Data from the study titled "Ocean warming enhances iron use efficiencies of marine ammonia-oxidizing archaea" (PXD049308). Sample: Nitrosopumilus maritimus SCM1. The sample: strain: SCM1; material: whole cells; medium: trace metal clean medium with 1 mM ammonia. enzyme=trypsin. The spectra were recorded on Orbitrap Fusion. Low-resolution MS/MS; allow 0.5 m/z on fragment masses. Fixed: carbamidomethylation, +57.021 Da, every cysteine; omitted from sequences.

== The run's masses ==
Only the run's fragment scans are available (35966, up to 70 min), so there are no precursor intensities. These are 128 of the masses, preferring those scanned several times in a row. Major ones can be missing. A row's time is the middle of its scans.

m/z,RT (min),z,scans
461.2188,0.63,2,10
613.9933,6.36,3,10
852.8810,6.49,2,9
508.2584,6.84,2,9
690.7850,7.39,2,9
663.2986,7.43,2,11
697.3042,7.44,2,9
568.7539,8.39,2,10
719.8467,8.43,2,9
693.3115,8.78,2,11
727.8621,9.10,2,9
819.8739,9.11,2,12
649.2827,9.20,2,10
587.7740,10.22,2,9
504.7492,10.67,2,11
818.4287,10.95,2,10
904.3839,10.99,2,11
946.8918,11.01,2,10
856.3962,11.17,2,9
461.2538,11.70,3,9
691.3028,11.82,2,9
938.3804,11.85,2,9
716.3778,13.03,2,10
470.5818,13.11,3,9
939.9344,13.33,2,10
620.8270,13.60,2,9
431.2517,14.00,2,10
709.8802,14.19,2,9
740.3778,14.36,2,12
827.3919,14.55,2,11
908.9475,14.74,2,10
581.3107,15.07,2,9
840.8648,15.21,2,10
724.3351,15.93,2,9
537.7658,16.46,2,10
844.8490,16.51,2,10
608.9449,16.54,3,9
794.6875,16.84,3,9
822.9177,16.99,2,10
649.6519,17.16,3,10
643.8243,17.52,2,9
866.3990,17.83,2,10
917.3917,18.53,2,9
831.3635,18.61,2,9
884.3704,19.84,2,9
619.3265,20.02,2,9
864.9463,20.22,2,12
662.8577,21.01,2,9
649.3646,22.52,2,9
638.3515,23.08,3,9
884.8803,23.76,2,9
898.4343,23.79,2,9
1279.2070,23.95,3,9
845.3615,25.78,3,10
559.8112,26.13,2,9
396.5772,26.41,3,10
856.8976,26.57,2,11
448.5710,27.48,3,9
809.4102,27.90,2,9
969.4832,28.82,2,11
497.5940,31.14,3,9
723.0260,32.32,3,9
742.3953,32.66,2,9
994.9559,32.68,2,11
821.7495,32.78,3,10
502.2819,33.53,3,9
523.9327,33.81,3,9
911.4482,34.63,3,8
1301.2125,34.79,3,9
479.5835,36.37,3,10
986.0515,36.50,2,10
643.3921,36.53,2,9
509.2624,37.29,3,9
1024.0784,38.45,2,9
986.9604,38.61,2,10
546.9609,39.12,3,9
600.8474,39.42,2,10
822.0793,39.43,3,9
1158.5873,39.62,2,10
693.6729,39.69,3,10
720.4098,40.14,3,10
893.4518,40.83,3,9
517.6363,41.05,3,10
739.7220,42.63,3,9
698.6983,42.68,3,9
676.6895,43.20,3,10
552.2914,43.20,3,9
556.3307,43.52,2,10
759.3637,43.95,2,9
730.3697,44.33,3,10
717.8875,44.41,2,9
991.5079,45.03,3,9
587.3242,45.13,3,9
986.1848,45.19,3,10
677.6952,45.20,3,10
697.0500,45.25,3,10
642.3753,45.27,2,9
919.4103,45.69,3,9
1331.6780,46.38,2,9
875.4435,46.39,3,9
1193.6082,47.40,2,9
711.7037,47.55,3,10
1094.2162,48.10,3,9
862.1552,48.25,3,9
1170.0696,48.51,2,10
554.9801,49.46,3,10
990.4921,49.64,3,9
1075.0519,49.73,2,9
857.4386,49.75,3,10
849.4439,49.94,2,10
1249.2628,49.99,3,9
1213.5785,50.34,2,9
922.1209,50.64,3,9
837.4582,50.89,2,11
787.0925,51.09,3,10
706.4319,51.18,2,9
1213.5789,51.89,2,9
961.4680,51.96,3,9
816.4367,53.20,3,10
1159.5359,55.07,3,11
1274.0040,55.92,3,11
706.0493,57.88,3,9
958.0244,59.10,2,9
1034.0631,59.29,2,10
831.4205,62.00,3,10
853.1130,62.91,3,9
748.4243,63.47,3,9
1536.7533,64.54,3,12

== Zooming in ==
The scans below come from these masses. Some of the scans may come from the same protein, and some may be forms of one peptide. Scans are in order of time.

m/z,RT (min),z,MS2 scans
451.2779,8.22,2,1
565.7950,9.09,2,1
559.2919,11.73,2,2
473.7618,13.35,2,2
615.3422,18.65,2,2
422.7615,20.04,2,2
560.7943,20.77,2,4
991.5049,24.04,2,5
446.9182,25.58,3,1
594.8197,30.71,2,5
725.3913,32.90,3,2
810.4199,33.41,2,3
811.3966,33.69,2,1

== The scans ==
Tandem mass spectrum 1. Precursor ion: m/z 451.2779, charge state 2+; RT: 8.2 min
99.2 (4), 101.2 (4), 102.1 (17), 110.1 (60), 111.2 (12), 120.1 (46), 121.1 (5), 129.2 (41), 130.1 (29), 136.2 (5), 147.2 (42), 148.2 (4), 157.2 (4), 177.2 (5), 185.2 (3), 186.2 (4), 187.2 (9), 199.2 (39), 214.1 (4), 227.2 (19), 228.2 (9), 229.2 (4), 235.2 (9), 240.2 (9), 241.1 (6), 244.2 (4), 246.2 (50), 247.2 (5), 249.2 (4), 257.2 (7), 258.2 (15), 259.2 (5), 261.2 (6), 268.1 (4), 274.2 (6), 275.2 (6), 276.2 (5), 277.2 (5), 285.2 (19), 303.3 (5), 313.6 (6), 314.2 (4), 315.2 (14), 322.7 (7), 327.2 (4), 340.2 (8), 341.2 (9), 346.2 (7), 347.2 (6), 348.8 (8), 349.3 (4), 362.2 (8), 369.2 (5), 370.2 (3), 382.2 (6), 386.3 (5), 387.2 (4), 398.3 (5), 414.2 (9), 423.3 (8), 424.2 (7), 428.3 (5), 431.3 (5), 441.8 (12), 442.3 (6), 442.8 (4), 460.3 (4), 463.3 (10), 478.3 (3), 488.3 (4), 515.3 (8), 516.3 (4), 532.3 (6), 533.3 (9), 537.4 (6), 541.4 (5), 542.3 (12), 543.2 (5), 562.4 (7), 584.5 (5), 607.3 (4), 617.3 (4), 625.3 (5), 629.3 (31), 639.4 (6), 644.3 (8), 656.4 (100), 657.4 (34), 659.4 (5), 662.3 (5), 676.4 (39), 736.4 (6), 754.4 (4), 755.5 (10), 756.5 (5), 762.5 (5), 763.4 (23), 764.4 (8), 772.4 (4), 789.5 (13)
Peptide call: RAVTLDVK [probable]
Labelled peaks:
656.4: b6
246.2: y2
147.2: y1
129.2: a1
657.4: b6 iso1
755.5: b7
639.4: b6-NH3
541.4: b5
428.3: b4
756.5: b7 iso1
327.2: b3

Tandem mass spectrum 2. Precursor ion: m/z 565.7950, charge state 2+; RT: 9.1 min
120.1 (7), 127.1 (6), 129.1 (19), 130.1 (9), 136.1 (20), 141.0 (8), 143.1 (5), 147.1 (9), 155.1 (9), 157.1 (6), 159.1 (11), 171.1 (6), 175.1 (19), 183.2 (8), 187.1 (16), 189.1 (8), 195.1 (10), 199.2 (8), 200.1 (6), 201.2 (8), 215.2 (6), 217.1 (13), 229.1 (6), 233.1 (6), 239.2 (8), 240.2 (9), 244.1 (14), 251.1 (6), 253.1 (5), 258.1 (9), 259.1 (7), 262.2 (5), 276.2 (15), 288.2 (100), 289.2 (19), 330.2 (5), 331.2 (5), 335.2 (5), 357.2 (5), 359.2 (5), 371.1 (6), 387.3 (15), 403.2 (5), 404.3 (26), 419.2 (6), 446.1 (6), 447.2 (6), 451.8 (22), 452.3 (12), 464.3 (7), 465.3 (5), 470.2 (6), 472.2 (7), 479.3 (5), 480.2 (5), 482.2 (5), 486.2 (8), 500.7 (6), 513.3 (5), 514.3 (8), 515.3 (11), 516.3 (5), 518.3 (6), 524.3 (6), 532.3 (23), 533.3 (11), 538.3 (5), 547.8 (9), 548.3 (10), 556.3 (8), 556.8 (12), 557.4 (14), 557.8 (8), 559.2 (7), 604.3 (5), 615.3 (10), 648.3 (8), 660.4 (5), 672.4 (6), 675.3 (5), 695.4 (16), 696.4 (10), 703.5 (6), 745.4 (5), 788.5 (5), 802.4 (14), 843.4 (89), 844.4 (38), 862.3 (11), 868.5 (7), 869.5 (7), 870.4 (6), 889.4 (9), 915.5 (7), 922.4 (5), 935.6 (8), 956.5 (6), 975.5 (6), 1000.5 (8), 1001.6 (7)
Peptide call: KSSYYVDLR [outside chance] or EANRLAAEEK [outside chance]
The fragments do not clearly separate these candidates.
Labelled peaks, assuming the first:
288.2: y2
843.4: b7
844.4: b7 iso1
136.1: Y immonium
175.1: y1
556.8: parent-H2O^2
648.3: y5-NH3
199.2: b2-NH3
915.5: y7
157.1: y1-H2O
956.5: b8
403.2: y3

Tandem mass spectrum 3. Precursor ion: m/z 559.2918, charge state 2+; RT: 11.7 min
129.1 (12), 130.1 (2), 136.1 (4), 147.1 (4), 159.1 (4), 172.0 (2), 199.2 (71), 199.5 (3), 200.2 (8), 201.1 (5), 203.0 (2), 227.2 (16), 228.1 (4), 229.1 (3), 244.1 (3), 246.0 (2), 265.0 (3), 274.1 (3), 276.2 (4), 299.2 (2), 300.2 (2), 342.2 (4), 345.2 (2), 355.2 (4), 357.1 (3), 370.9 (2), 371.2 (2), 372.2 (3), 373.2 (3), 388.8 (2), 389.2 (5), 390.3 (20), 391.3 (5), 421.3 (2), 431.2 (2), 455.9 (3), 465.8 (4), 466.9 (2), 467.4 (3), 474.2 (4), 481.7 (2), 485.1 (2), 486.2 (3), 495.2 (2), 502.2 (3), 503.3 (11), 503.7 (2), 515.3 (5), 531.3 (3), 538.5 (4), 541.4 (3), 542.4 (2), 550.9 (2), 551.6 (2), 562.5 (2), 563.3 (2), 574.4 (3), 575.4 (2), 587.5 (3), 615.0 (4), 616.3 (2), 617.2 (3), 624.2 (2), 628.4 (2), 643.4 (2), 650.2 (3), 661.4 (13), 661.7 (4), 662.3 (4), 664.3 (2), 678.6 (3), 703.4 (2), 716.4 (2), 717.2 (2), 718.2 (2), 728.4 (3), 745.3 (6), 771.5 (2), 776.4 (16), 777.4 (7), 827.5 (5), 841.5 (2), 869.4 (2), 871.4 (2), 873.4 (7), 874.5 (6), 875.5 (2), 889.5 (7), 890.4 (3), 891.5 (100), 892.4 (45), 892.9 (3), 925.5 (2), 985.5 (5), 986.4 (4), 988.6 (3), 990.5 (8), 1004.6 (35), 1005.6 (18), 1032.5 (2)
Peptide call: ILDDSAINEK [secure]
Labelled peaks:
891.5: y8
199.2: a2
892.4: y8 iso1
1004.6: y9
390.3: y3
1005.6: y9 iso1
227.2: b2
776.4: y7
661.4: y6
129.1: y1-H2O
503.3: y4
873.4: y8-H2O
777.4: y7 iso1
391.3: y3 iso1
276.2: y2
342.2: b3
147.1: y1
373.2: y3-NH3
728.4: b7
574.4: y5
372.2: y3-H2O
643.4: y6-H2O

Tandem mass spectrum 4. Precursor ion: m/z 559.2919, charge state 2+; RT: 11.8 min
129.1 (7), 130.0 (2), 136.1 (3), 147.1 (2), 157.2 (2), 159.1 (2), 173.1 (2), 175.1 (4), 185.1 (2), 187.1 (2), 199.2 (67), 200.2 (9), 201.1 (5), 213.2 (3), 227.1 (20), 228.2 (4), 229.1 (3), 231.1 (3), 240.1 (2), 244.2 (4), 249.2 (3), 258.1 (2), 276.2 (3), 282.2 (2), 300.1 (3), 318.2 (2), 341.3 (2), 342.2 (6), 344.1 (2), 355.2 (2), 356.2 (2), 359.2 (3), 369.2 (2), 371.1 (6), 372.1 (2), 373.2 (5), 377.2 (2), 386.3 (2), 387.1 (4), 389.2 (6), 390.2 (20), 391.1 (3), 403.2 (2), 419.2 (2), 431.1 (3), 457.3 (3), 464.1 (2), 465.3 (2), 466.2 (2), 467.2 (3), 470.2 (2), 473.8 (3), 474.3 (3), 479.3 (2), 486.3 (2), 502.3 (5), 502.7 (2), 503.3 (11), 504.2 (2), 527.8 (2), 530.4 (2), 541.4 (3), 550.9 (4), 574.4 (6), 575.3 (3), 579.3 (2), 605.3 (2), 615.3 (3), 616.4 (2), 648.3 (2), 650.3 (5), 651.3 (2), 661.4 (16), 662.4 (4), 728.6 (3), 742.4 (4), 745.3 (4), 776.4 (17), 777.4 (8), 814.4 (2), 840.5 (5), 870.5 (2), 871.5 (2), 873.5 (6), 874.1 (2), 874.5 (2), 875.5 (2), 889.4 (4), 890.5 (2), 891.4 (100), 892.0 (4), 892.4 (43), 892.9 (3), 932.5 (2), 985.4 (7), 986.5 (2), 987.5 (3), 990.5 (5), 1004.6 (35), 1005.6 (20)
The same precursor as scan 3 and at about the same time. Recurring here: scan 3's y2, y3, y4, y5, y6, y7, y8 and y9.
Peptide call: ILDDSAINEK [secure]
Labelled peaks:
891.4: y8
199.2: a2
1004.6: y9
227.1: b2
1005.6: y9 iso1
390.2: y3
776.4: y7
661.4: y6
503.3: y4
777.4: y7 iso1
129.1: y1-H2O
574.4: y5
873.5: y8-H2O
342.2: b3
662.4: y6 iso1
391.1: y3 iso1
987.5: y9-NH3
276.2: y2
615.3: b6
457.3: b4
147.1: y1
258.1: y2-H2O
504.2: y4 iso1

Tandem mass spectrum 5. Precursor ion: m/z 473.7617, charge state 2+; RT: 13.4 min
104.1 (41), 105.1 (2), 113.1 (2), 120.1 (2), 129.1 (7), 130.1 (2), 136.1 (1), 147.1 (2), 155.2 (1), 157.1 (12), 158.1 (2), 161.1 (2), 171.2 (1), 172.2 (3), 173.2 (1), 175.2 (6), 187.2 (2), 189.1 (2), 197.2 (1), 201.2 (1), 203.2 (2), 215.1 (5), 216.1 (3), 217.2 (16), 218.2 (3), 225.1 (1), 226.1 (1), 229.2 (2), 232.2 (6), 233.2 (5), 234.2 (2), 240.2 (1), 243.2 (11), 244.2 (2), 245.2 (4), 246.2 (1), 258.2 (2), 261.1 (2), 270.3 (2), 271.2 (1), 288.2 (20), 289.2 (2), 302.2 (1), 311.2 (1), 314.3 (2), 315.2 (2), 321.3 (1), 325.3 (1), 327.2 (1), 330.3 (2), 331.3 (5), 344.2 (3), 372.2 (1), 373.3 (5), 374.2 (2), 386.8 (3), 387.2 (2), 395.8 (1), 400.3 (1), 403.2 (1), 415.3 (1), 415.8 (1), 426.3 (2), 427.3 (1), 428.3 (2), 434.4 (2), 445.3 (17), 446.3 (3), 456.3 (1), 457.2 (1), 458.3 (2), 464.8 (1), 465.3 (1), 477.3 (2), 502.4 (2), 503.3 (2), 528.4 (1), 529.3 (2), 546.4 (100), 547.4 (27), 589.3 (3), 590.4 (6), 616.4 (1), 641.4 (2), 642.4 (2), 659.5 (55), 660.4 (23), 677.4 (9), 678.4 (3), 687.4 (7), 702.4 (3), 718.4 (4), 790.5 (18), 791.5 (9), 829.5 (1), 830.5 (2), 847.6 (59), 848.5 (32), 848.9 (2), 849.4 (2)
Peptide call: VGMITNVGR [secure]
Labelled peaks:
546.4: y5
847.6: y8
659.5: y6
104.1: M immonium
848.5: y8 iso1
547.4: y5 iso1
660.4: y6 iso1
288.2: b3
790.5: y7
445.3: y4
157.1: b2
791.5: y7 iso1
129.1: a2
687.4: a7
175.2: y1
232.2: y2
373.3: a4
215.1: y2-NH3
331.3: y3
446.3: y4 iso1
428.3: y4-NH3
502.4: b5

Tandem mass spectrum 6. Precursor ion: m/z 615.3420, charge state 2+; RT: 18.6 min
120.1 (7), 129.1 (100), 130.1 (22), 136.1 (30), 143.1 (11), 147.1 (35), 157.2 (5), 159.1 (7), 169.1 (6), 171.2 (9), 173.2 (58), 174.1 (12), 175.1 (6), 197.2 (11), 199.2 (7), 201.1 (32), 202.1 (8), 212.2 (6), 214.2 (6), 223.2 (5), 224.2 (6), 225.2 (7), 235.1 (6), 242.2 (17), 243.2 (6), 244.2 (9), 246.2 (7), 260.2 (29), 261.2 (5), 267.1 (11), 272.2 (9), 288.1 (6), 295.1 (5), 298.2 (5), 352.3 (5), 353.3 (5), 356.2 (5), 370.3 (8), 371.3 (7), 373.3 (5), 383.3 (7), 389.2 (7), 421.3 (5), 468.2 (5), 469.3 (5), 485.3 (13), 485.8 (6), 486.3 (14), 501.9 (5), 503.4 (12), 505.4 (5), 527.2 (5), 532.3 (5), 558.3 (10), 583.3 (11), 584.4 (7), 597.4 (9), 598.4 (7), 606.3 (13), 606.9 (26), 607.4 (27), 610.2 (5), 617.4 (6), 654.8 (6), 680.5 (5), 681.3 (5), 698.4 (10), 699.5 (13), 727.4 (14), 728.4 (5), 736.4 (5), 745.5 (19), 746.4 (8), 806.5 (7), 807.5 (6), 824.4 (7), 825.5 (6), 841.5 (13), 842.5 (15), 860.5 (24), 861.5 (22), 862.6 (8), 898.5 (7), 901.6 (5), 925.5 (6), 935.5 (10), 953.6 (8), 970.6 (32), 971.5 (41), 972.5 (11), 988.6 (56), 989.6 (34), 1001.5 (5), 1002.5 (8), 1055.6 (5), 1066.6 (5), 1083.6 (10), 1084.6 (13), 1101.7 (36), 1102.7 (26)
Peptide call: KIQDELNELK [secure]
Labelled peaks:
129.1: y1-H2O
988.6: y8
971.5: y8-NH3
1101.7: y9
147.1: y1
989.6: y8 iso1
970.6: b8
260.2: y2
1102.7: y9 iso1
860.5: y7
745.5: y6
242.2: b2
842.5: y7-H2O
727.4: b6
606.3: parent-H2O^2
1084.6: y9-NH3
485.3: b4
699.5: a6
841.5: b7
503.4: y4
972.5: y8-NH3 iso1
1083.6: b9
597.4: b5-NH3
953.6: b8-NH3
370.3: b3
746.4: y6 iso1
225.2: b2-NH3
824.4: b7-NH3
389.2: y3
224.2: b2-H2O
214.2: a2
1066.6: b9-NH3
353.3: b3-NH3
352.3: b3-H2O
1055.6: a9
468.2: b4-NH3
373.3: y6^2

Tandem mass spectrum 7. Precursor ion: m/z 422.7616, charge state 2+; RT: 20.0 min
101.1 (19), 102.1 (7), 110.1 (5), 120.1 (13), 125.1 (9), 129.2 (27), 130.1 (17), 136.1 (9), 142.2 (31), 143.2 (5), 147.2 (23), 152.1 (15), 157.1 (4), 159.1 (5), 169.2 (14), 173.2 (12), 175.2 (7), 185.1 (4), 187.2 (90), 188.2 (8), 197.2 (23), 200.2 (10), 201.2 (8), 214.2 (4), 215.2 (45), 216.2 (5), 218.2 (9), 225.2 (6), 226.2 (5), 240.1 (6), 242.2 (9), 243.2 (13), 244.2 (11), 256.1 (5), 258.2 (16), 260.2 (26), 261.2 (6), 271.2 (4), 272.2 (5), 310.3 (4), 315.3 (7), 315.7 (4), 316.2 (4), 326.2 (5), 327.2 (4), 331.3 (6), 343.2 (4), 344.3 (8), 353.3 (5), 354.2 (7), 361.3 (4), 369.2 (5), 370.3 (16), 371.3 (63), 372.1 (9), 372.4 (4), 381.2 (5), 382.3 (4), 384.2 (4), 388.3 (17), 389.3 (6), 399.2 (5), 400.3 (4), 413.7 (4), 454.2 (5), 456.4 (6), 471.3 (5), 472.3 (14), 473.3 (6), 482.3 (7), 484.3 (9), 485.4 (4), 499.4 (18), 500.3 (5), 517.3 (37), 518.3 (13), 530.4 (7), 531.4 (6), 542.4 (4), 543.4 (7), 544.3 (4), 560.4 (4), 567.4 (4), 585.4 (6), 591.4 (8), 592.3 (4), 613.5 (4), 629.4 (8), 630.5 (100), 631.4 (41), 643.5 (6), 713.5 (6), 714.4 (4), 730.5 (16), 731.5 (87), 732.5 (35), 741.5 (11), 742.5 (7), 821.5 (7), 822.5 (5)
Peptide call: LTLEQLK [uncertain] or ITIEQLK [uncertain]
Mass alone cannot separate the I and L versions.
Labelled peaks, assuming the first:
630.5: y5
187.2: a2
731.5: y6
371.3: y3-NH3
215.2: b2
631.4: y5 iso1
517.3: y4
732.5: y6 iso1
129.2: y1-H2O
260.2: y2
197.2: b2-H2O
147.2: y1
499.4: y4-H2O
388.3: y3
370.3: y3-H2O
243.2: y2-NH3
518.3: y4 iso1
372.1: y3-NH3 iso1
242.2: y2-H2O
585.4: b5
713.5: y6-H2O
310.3: b3-H2O
567.4: b5-H2O

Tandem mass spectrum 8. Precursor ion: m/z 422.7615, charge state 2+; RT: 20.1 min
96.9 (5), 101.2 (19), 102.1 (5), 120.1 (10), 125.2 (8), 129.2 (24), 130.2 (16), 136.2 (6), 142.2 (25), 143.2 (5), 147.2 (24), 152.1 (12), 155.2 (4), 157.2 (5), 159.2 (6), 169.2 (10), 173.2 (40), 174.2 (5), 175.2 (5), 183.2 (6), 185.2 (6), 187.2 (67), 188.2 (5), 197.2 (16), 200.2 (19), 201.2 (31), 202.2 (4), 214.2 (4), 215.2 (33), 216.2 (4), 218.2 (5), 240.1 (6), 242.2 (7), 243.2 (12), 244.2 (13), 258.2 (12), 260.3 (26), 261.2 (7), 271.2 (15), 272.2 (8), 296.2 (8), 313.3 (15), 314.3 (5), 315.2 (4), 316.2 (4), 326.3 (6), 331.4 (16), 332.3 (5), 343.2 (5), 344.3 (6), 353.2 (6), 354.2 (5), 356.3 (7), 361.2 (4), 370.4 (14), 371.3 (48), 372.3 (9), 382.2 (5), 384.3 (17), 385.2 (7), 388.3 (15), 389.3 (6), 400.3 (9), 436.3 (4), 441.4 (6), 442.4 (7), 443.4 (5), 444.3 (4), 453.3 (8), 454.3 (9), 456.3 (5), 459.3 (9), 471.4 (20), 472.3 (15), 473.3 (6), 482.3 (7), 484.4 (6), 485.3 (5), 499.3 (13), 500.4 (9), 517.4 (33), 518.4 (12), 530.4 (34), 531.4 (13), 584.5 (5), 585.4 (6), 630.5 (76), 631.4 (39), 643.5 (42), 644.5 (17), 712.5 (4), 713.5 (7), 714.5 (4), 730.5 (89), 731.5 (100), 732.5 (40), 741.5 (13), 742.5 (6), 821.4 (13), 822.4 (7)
Peptide call: LTLEQLK [uncertain] or ITIEQLK [uncertain]
Mass alone cannot separate the I and L versions.
Labelled peaks, assuming the first:
731.5: y6
630.5: y5
187.2: a2
371.3: y3-NH3
732.5: y6 iso1
631.4: y5 iso1
517.4: y4
215.2: b2
260.3: y2
147.2: y1
129.2: y1-H2O
197.2: b2-H2O
388.3: y3
370.4: y3-H2O
499.3: y4-H2O
243.2: y2-NH3
518.4: y4 iso1
372.3: y3-NH3 iso1
713.5: y6-H2O
585.4: b5

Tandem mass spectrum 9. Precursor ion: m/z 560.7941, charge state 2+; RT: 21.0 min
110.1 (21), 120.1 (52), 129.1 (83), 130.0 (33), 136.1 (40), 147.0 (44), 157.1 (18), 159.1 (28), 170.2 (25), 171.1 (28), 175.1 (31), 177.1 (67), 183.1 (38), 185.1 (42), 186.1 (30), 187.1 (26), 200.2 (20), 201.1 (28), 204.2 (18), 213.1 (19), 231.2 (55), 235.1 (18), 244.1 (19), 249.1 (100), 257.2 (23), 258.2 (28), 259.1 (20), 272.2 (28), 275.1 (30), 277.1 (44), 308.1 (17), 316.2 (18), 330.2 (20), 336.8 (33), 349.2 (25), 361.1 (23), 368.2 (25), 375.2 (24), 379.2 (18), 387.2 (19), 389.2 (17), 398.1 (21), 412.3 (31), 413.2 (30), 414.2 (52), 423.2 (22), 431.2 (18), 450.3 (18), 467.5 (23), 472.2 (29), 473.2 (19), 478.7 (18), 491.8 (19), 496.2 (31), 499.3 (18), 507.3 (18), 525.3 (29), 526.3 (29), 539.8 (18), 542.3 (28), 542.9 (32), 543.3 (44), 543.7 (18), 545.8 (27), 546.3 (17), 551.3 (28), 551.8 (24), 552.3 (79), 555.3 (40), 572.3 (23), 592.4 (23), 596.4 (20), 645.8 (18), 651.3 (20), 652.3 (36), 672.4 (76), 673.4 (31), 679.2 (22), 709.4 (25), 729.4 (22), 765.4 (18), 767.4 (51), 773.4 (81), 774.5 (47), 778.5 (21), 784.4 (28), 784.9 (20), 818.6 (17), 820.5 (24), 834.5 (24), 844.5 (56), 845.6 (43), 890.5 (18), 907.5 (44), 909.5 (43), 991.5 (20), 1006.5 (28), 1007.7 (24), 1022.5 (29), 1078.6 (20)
Peptide call: EFATFLHQK [secure]
Labelled peaks:
249.1: a2
129.1: y1-H2O
773.4: y6
672.4: y5
844.5: y7
120.1: F immonium
774.5: y6 iso1
277.1: b2
147.0: y1
336.8: y5^2
412.3: y3
673.4: y5 iso1
275.1: y2
525.3: y4
258.2: y2-NH3
709.4: b6
551.8: parent-H2O^2
257.2: y2-H2O
110.1: H immonium
330.2: b3-H2O
991.5: y8
596.4: b5
431.2: b4-H2O

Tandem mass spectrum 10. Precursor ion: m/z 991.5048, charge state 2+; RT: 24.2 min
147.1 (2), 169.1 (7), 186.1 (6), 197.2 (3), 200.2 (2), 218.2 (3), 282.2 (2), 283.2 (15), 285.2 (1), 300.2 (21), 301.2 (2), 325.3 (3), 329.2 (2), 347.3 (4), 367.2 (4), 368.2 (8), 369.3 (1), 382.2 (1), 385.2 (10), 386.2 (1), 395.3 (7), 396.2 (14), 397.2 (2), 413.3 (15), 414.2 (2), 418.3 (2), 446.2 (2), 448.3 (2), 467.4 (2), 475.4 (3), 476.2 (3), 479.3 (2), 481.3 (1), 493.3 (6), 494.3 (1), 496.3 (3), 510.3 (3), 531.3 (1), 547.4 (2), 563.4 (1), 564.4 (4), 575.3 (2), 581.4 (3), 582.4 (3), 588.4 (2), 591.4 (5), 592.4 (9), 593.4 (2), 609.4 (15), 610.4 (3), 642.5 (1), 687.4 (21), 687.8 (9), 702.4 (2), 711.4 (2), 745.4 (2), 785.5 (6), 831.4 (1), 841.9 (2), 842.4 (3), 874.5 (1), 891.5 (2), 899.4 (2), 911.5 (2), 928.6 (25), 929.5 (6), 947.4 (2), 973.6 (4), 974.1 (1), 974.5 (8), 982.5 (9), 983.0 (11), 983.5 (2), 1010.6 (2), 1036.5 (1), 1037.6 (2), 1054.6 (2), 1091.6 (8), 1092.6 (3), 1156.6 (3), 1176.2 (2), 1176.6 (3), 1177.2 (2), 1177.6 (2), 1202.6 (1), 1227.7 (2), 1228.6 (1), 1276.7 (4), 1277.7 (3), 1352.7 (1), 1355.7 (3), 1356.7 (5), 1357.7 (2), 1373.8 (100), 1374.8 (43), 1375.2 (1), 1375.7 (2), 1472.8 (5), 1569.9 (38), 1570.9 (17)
Peptide call: QGNLPVPGQYPENLQEAK [secure]
Labelled peaks:
1373.8: y12
1374.8: y12 iso1
1569.9: y14
928.6: y8
300.2: b3
687.4: y12^2
1570.9: y14 iso1
609.4: b6
283.2: b3-NH3
413.3: b4
396.2: b4-NH3
385.2: a4
982.5: parent-H2O^2
592.4: b6-NH3
1091.6: y9
169.1: b2-NH3
395.3: b4-H2O
186.1: b2
493.3: b5-NH3
929.5: y8 iso1
785.5: y14^2
591.4: b6-H2O
1472.8: y13
1356.7: y12-NH3
1276.7: y11
347.3: y3
1092.6: y9 iso1
1277.7: y11 iso1
475.4: y4
1355.7: y12-H2O
581.4: a6
510.3: b5
218.2: y2
329.2: y3-H2O
891.5: b9
1037.6: b10-NH3
1054.6: b10
588.4: y5
414.2: b4 iso1
1357.7: y12-NH3 iso1
702.4: y6
397.2: b4-NH3 iso1
282.2: b3-H2O
593.4: b6-NH3 iso1
494.3: b5-NH3 iso1

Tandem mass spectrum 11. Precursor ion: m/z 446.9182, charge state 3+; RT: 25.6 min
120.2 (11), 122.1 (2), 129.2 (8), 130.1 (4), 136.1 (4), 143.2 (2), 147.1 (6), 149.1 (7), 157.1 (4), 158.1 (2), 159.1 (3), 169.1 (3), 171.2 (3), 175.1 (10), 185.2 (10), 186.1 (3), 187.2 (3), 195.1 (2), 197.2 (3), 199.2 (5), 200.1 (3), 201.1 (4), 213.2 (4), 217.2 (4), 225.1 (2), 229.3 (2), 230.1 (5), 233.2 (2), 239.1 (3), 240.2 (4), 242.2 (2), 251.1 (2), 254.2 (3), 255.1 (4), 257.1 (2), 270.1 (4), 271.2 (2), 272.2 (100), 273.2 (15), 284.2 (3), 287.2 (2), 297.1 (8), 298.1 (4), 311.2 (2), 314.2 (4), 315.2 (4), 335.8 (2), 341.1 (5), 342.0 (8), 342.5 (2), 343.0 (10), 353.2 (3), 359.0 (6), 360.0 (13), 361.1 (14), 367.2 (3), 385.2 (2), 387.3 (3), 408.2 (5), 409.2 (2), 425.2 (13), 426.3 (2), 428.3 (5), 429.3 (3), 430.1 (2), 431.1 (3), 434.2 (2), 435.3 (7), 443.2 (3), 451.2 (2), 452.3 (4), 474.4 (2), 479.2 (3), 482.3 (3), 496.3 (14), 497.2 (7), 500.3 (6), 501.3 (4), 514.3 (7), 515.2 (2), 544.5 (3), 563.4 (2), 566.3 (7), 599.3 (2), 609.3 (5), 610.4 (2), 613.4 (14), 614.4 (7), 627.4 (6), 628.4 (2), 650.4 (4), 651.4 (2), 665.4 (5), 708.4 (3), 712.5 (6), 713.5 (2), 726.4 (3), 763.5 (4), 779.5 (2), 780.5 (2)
Peptide call: EGQQALVIIDPR [secure]
Labelled peaks:
272.2: y2
496.3: b5-H2O
613.4: y5
425.2: b4-H2O
175.1: y1
514.3: b5
614.4: y5 iso1
712.5: y6
627.4: b6
500.3: y4
726.4: b7
387.3: y3
443.2: b4
515.2: b5 iso1
713.5: y6 iso1
628.4: b6 iso1

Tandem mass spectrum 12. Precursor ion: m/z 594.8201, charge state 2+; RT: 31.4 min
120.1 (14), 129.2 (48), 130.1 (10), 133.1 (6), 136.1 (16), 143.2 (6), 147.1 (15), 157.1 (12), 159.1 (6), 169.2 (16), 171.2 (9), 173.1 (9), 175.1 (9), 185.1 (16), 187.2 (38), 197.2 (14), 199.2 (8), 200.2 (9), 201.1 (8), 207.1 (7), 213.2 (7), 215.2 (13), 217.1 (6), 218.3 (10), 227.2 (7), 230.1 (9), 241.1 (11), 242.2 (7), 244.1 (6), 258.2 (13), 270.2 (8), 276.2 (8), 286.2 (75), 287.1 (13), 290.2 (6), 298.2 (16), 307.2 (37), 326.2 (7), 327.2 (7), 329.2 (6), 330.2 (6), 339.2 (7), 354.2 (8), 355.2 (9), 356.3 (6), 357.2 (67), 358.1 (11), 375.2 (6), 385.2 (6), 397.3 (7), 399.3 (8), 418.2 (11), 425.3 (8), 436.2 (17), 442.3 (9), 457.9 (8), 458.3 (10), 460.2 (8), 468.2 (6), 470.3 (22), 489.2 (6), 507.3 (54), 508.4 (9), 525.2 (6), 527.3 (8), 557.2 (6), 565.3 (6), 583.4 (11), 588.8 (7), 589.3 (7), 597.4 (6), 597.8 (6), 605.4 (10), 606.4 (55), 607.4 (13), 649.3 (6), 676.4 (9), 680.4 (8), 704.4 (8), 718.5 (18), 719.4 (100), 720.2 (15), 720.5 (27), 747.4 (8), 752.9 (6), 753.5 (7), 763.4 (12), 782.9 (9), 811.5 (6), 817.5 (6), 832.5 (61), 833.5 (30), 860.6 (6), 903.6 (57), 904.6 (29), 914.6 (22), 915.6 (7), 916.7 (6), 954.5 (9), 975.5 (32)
Peptide call: DGLAILVAECK [secure]
Labelled peaks:
719.4: y6
286.2: b3
357.2: b4
832.5: y7
903.6: y8
606.4: y5
507.3: y4
129.2: y1-H2O
307.2: y2
833.5: y7 iso1
904.6: y8 iso1
470.3: b5
436.2: y3
147.1: y1
607.4: y5 iso1
258.2: a3
583.4: b6
418.2: y3-H2O
358.1: b4 iso1
508.4: y4 iso1
173.1: b2
442.3: a5
339.2: b4-H2O
753.5: b8
589.3: y5-NH3
565.3: b6-H2O
489.2: y4-H2O
329.2: a4
290.2: y2-NH3

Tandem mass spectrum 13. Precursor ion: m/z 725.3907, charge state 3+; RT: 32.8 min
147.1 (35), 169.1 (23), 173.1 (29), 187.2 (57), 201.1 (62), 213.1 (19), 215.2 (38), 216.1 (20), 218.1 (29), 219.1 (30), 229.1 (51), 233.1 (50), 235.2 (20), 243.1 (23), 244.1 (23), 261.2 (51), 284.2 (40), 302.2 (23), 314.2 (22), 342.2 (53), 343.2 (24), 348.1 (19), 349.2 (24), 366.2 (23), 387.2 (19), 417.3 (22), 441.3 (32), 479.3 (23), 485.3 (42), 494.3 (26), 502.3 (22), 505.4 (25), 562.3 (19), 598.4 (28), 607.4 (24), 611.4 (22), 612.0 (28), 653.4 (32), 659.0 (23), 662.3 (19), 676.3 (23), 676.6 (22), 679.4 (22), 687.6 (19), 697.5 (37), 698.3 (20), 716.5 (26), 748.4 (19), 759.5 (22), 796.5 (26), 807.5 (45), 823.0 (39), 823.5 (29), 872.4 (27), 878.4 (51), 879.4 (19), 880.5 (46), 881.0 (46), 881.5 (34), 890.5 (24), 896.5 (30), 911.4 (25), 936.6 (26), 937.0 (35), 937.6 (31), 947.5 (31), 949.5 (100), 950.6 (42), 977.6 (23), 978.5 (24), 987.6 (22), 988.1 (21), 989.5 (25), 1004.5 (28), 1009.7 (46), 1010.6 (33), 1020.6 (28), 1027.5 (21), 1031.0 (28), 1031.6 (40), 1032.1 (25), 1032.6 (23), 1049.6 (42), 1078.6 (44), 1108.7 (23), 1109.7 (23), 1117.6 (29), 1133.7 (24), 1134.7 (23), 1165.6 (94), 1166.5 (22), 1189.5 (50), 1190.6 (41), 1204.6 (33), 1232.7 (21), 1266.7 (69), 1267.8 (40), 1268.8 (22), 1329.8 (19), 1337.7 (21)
Peptide call: LSTIDYSKPMELVVLHNSK [secure]
Labelled peaks:
1266.7: y11
201.1: b2
880.5: y15^2
485.3: y4
284.2: b3-H2O
1267.8: y11 iso1
823.0: y14^2
697.5: y6
147.1: y1
937.0: y16^2
173.1: a2
598.4: y5
1031.0: y18^2
796.5: y7
349.2: y6^2
890.5: b8-H2O
659.0: y17^3
302.2: b3
987.6: y17^2 or b9-H2O
679.4: y6-H2O
698.3: y6 iso1
348.1: y3

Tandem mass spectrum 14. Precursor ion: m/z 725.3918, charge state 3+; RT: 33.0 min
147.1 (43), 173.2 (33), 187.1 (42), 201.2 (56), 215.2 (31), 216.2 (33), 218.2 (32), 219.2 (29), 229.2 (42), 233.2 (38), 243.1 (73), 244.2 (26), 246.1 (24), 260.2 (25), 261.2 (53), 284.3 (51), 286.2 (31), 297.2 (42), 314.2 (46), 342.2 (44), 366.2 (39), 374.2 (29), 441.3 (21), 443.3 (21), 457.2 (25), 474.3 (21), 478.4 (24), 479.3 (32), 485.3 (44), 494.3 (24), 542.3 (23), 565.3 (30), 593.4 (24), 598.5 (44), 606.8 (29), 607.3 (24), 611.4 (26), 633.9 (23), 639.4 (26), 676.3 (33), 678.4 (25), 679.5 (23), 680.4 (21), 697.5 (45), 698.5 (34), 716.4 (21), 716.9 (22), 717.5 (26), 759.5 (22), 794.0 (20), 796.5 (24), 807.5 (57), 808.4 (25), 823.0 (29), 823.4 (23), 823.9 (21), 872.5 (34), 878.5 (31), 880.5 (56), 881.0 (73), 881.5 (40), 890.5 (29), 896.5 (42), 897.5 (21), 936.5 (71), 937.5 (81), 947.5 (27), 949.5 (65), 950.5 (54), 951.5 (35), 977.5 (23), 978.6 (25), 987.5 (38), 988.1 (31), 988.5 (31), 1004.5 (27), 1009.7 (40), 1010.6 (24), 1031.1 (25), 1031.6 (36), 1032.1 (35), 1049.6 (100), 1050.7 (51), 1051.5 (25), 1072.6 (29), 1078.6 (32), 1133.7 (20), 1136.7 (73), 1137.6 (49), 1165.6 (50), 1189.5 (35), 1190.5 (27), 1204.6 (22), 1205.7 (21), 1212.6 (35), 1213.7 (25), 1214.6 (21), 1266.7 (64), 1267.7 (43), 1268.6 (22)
Same precursor as scan 13 and at about the same time. Recurring here: that scan's y4, y5, y6, y7, y11, y14^2, y15^2 and y18^2.
Peptide call: LSTIDYSKPMELVVLHNSK [secure]
Labelled peaks:
1136.7: b10
1266.7: y11
201.2: b2
880.5: y15^2
284.3: b3-H2O
1137.6: b10 iso1
697.5: y6
598.5: y5
485.3: y4
147.1: y1
1267.7: y11 iso1
987.5: y17^2
173.2: a2
823.0: y14^2
890.5: b8-H2O
978.6: y17-H2O^2
1031.1: y18^2
796.5: y7
494.3: b9-H2O^2

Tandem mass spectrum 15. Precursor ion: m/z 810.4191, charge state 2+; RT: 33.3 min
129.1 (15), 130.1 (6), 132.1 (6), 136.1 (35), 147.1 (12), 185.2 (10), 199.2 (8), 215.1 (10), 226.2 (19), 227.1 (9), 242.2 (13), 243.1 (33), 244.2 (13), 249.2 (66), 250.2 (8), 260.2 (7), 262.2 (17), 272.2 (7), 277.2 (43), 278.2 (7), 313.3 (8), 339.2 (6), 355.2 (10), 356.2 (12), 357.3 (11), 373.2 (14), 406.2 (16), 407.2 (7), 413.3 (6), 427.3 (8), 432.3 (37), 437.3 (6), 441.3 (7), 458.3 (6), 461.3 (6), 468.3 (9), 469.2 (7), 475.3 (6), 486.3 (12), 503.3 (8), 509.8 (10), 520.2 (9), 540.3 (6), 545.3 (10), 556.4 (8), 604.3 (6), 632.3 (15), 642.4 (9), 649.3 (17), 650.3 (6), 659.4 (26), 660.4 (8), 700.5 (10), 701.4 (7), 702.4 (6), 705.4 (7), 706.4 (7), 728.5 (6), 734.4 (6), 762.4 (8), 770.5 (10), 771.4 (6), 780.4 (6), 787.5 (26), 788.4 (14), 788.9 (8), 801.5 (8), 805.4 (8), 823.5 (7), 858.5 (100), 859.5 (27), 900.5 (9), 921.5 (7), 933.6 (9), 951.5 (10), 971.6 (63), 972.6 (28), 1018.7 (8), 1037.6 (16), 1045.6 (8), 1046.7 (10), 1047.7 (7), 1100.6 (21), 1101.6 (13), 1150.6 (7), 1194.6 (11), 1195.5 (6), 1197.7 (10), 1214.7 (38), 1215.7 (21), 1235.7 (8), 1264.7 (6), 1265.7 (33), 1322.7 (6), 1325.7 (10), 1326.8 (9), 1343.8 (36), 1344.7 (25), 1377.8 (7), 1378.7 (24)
Peptide call: YLENEIAQNIGLDK [secure]
Labelled peaks:
858.5: y8
249.2: a2
971.6: y9
277.2: b2
1214.7: y11
432.3: y4
1343.8: y12
972.6: y9 iso1
859.5: y8 iso1
787.5: y7
659.4: y6
1344.7: y12 iso1
1100.6: y10
1215.7: y11 iso1
262.2: y2
649.3: b5
406.2: b3
129.1: y1-H2O
632.3: b5-NH3
788.4: y7 iso1
1101.6: y10 iso1
486.3: y9^2
147.1: y1
545.3: y5
1325.7: y12-H2O
770.5: y7-NH3
1197.7: y11-NH3
1326.8: y12-H2O iso1
520.2: b4
642.4: y6-NH3
933.6: a8
801.5: parent-H2O^2
805.4: a7
660.4: y6 iso1
762.4: b6
503.3: b4-NH3
260.2: b2-NH3
650.3: b5 iso1
734.4: a6
771.4: y7-NH3 iso1

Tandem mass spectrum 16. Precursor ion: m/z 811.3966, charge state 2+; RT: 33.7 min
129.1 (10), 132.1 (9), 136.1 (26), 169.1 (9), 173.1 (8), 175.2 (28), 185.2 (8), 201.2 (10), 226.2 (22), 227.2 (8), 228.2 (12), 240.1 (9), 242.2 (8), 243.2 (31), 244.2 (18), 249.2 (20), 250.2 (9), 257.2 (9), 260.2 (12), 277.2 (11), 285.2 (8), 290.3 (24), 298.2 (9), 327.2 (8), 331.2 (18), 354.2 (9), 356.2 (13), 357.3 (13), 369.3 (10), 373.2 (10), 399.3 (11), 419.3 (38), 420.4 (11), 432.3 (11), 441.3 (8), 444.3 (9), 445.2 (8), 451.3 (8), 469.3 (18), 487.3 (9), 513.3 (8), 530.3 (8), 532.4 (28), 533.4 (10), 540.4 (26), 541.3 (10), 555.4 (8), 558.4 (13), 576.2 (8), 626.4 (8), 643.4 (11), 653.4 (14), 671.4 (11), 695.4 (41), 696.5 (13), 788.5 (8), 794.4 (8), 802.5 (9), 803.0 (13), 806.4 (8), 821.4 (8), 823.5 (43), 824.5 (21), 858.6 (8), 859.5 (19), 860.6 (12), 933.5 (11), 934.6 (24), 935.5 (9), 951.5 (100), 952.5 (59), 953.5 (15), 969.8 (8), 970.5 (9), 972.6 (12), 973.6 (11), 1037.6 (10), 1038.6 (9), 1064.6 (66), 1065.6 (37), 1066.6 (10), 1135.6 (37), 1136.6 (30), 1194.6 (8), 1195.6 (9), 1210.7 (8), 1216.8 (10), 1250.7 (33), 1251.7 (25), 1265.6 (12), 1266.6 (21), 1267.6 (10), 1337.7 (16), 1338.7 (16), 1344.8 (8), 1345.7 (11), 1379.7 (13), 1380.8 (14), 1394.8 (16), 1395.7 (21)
Peptide call: GGLGSDAIQQYIEDR [secure]
Labelled peaks:
951.5: y7
1064.6: y8
952.5: y7 iso1
823.5: y6
695.4: y5
419.3: y3
1065.6: y8 iso1
1135.6: y9
1250.7: y10
1136.6: y9 iso1
175.2: y1
532.4: y4
136.1: Y immonium
540.4: b7-H2O
1251.7: y10 iso1
290.3: y2
824.5: y6 iso1
469.3: b6-H2O
1394.8: y12
1338.7: y11 iso1
1337.7: y11
653.4: b8-H2O
696.5: y5 iso1
558.4: b7
228.2: b3
420.4: y3 iso1
933.5: y7-H2O
671.4: b8
533.4: y4 iso1
541.3: b7-H2O iso1
487.3: b6
257.2: a4
802.5: parent-H2O^2
354.2: b5-H2O
285.2: b4
806.4: y6-NH3
530.3: a7

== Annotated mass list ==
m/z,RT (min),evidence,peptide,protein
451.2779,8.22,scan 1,RAVTLDVK,rpl21e
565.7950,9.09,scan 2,KSSYYVDLR (only a guess),"pyrE, if the peptide is right"
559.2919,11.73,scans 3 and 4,ILDDSAINEK,Uncharacterized protein (A9A402)
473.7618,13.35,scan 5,VGMITNVGR,rpl21e
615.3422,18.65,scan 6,KIQDELNELK,Uncharacterized protein (A9A263)
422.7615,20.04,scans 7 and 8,LTLEQLK (I or L uncertain),Uncharacterized protein (A9A402)
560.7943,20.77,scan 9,EFATFLHQK,pyrE
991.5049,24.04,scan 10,QGNLPVPGQYPENLQEAK,Uncharacterized protein (A9A402)
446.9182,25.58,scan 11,EGQQALVIIDPR,rpl21e
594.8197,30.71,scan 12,DGLAILVAECK,Uncharacterized protein (A9A402)
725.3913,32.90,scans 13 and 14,LSTIDYSKPMELVVLHNSK,Uncharacterized protein (A9A402)
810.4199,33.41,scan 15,YLENEIAQNIGLDK,pyrE
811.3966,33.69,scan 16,GGLGSDAIQQYIEDR,Uncharacterized protein (A9A402)

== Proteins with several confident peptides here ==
- Scans 1, 5 and 11: 3 peptides of Large ribosomal subunit protein eL21 (rpl21e, A9A3L8). These scans cover residues 38-49 and 63-79 of its 99 residues.
- Scans 3, 4, 7, 8, 10, 12, 13, 14 and 16: 6 peptides of Uncharacterized protein (Nmar_0290, A9A402). These scans cover residues 32-60, 154-171 and 253-285 of its 360 residues.
- Scans 9 and 15: 2 peptides of Orotate phosphoribosyltransferase (pyrE, A9A401). These scans cover residues 6-14 and 52-65 of its 201 residues. Scan 2 may belong here too.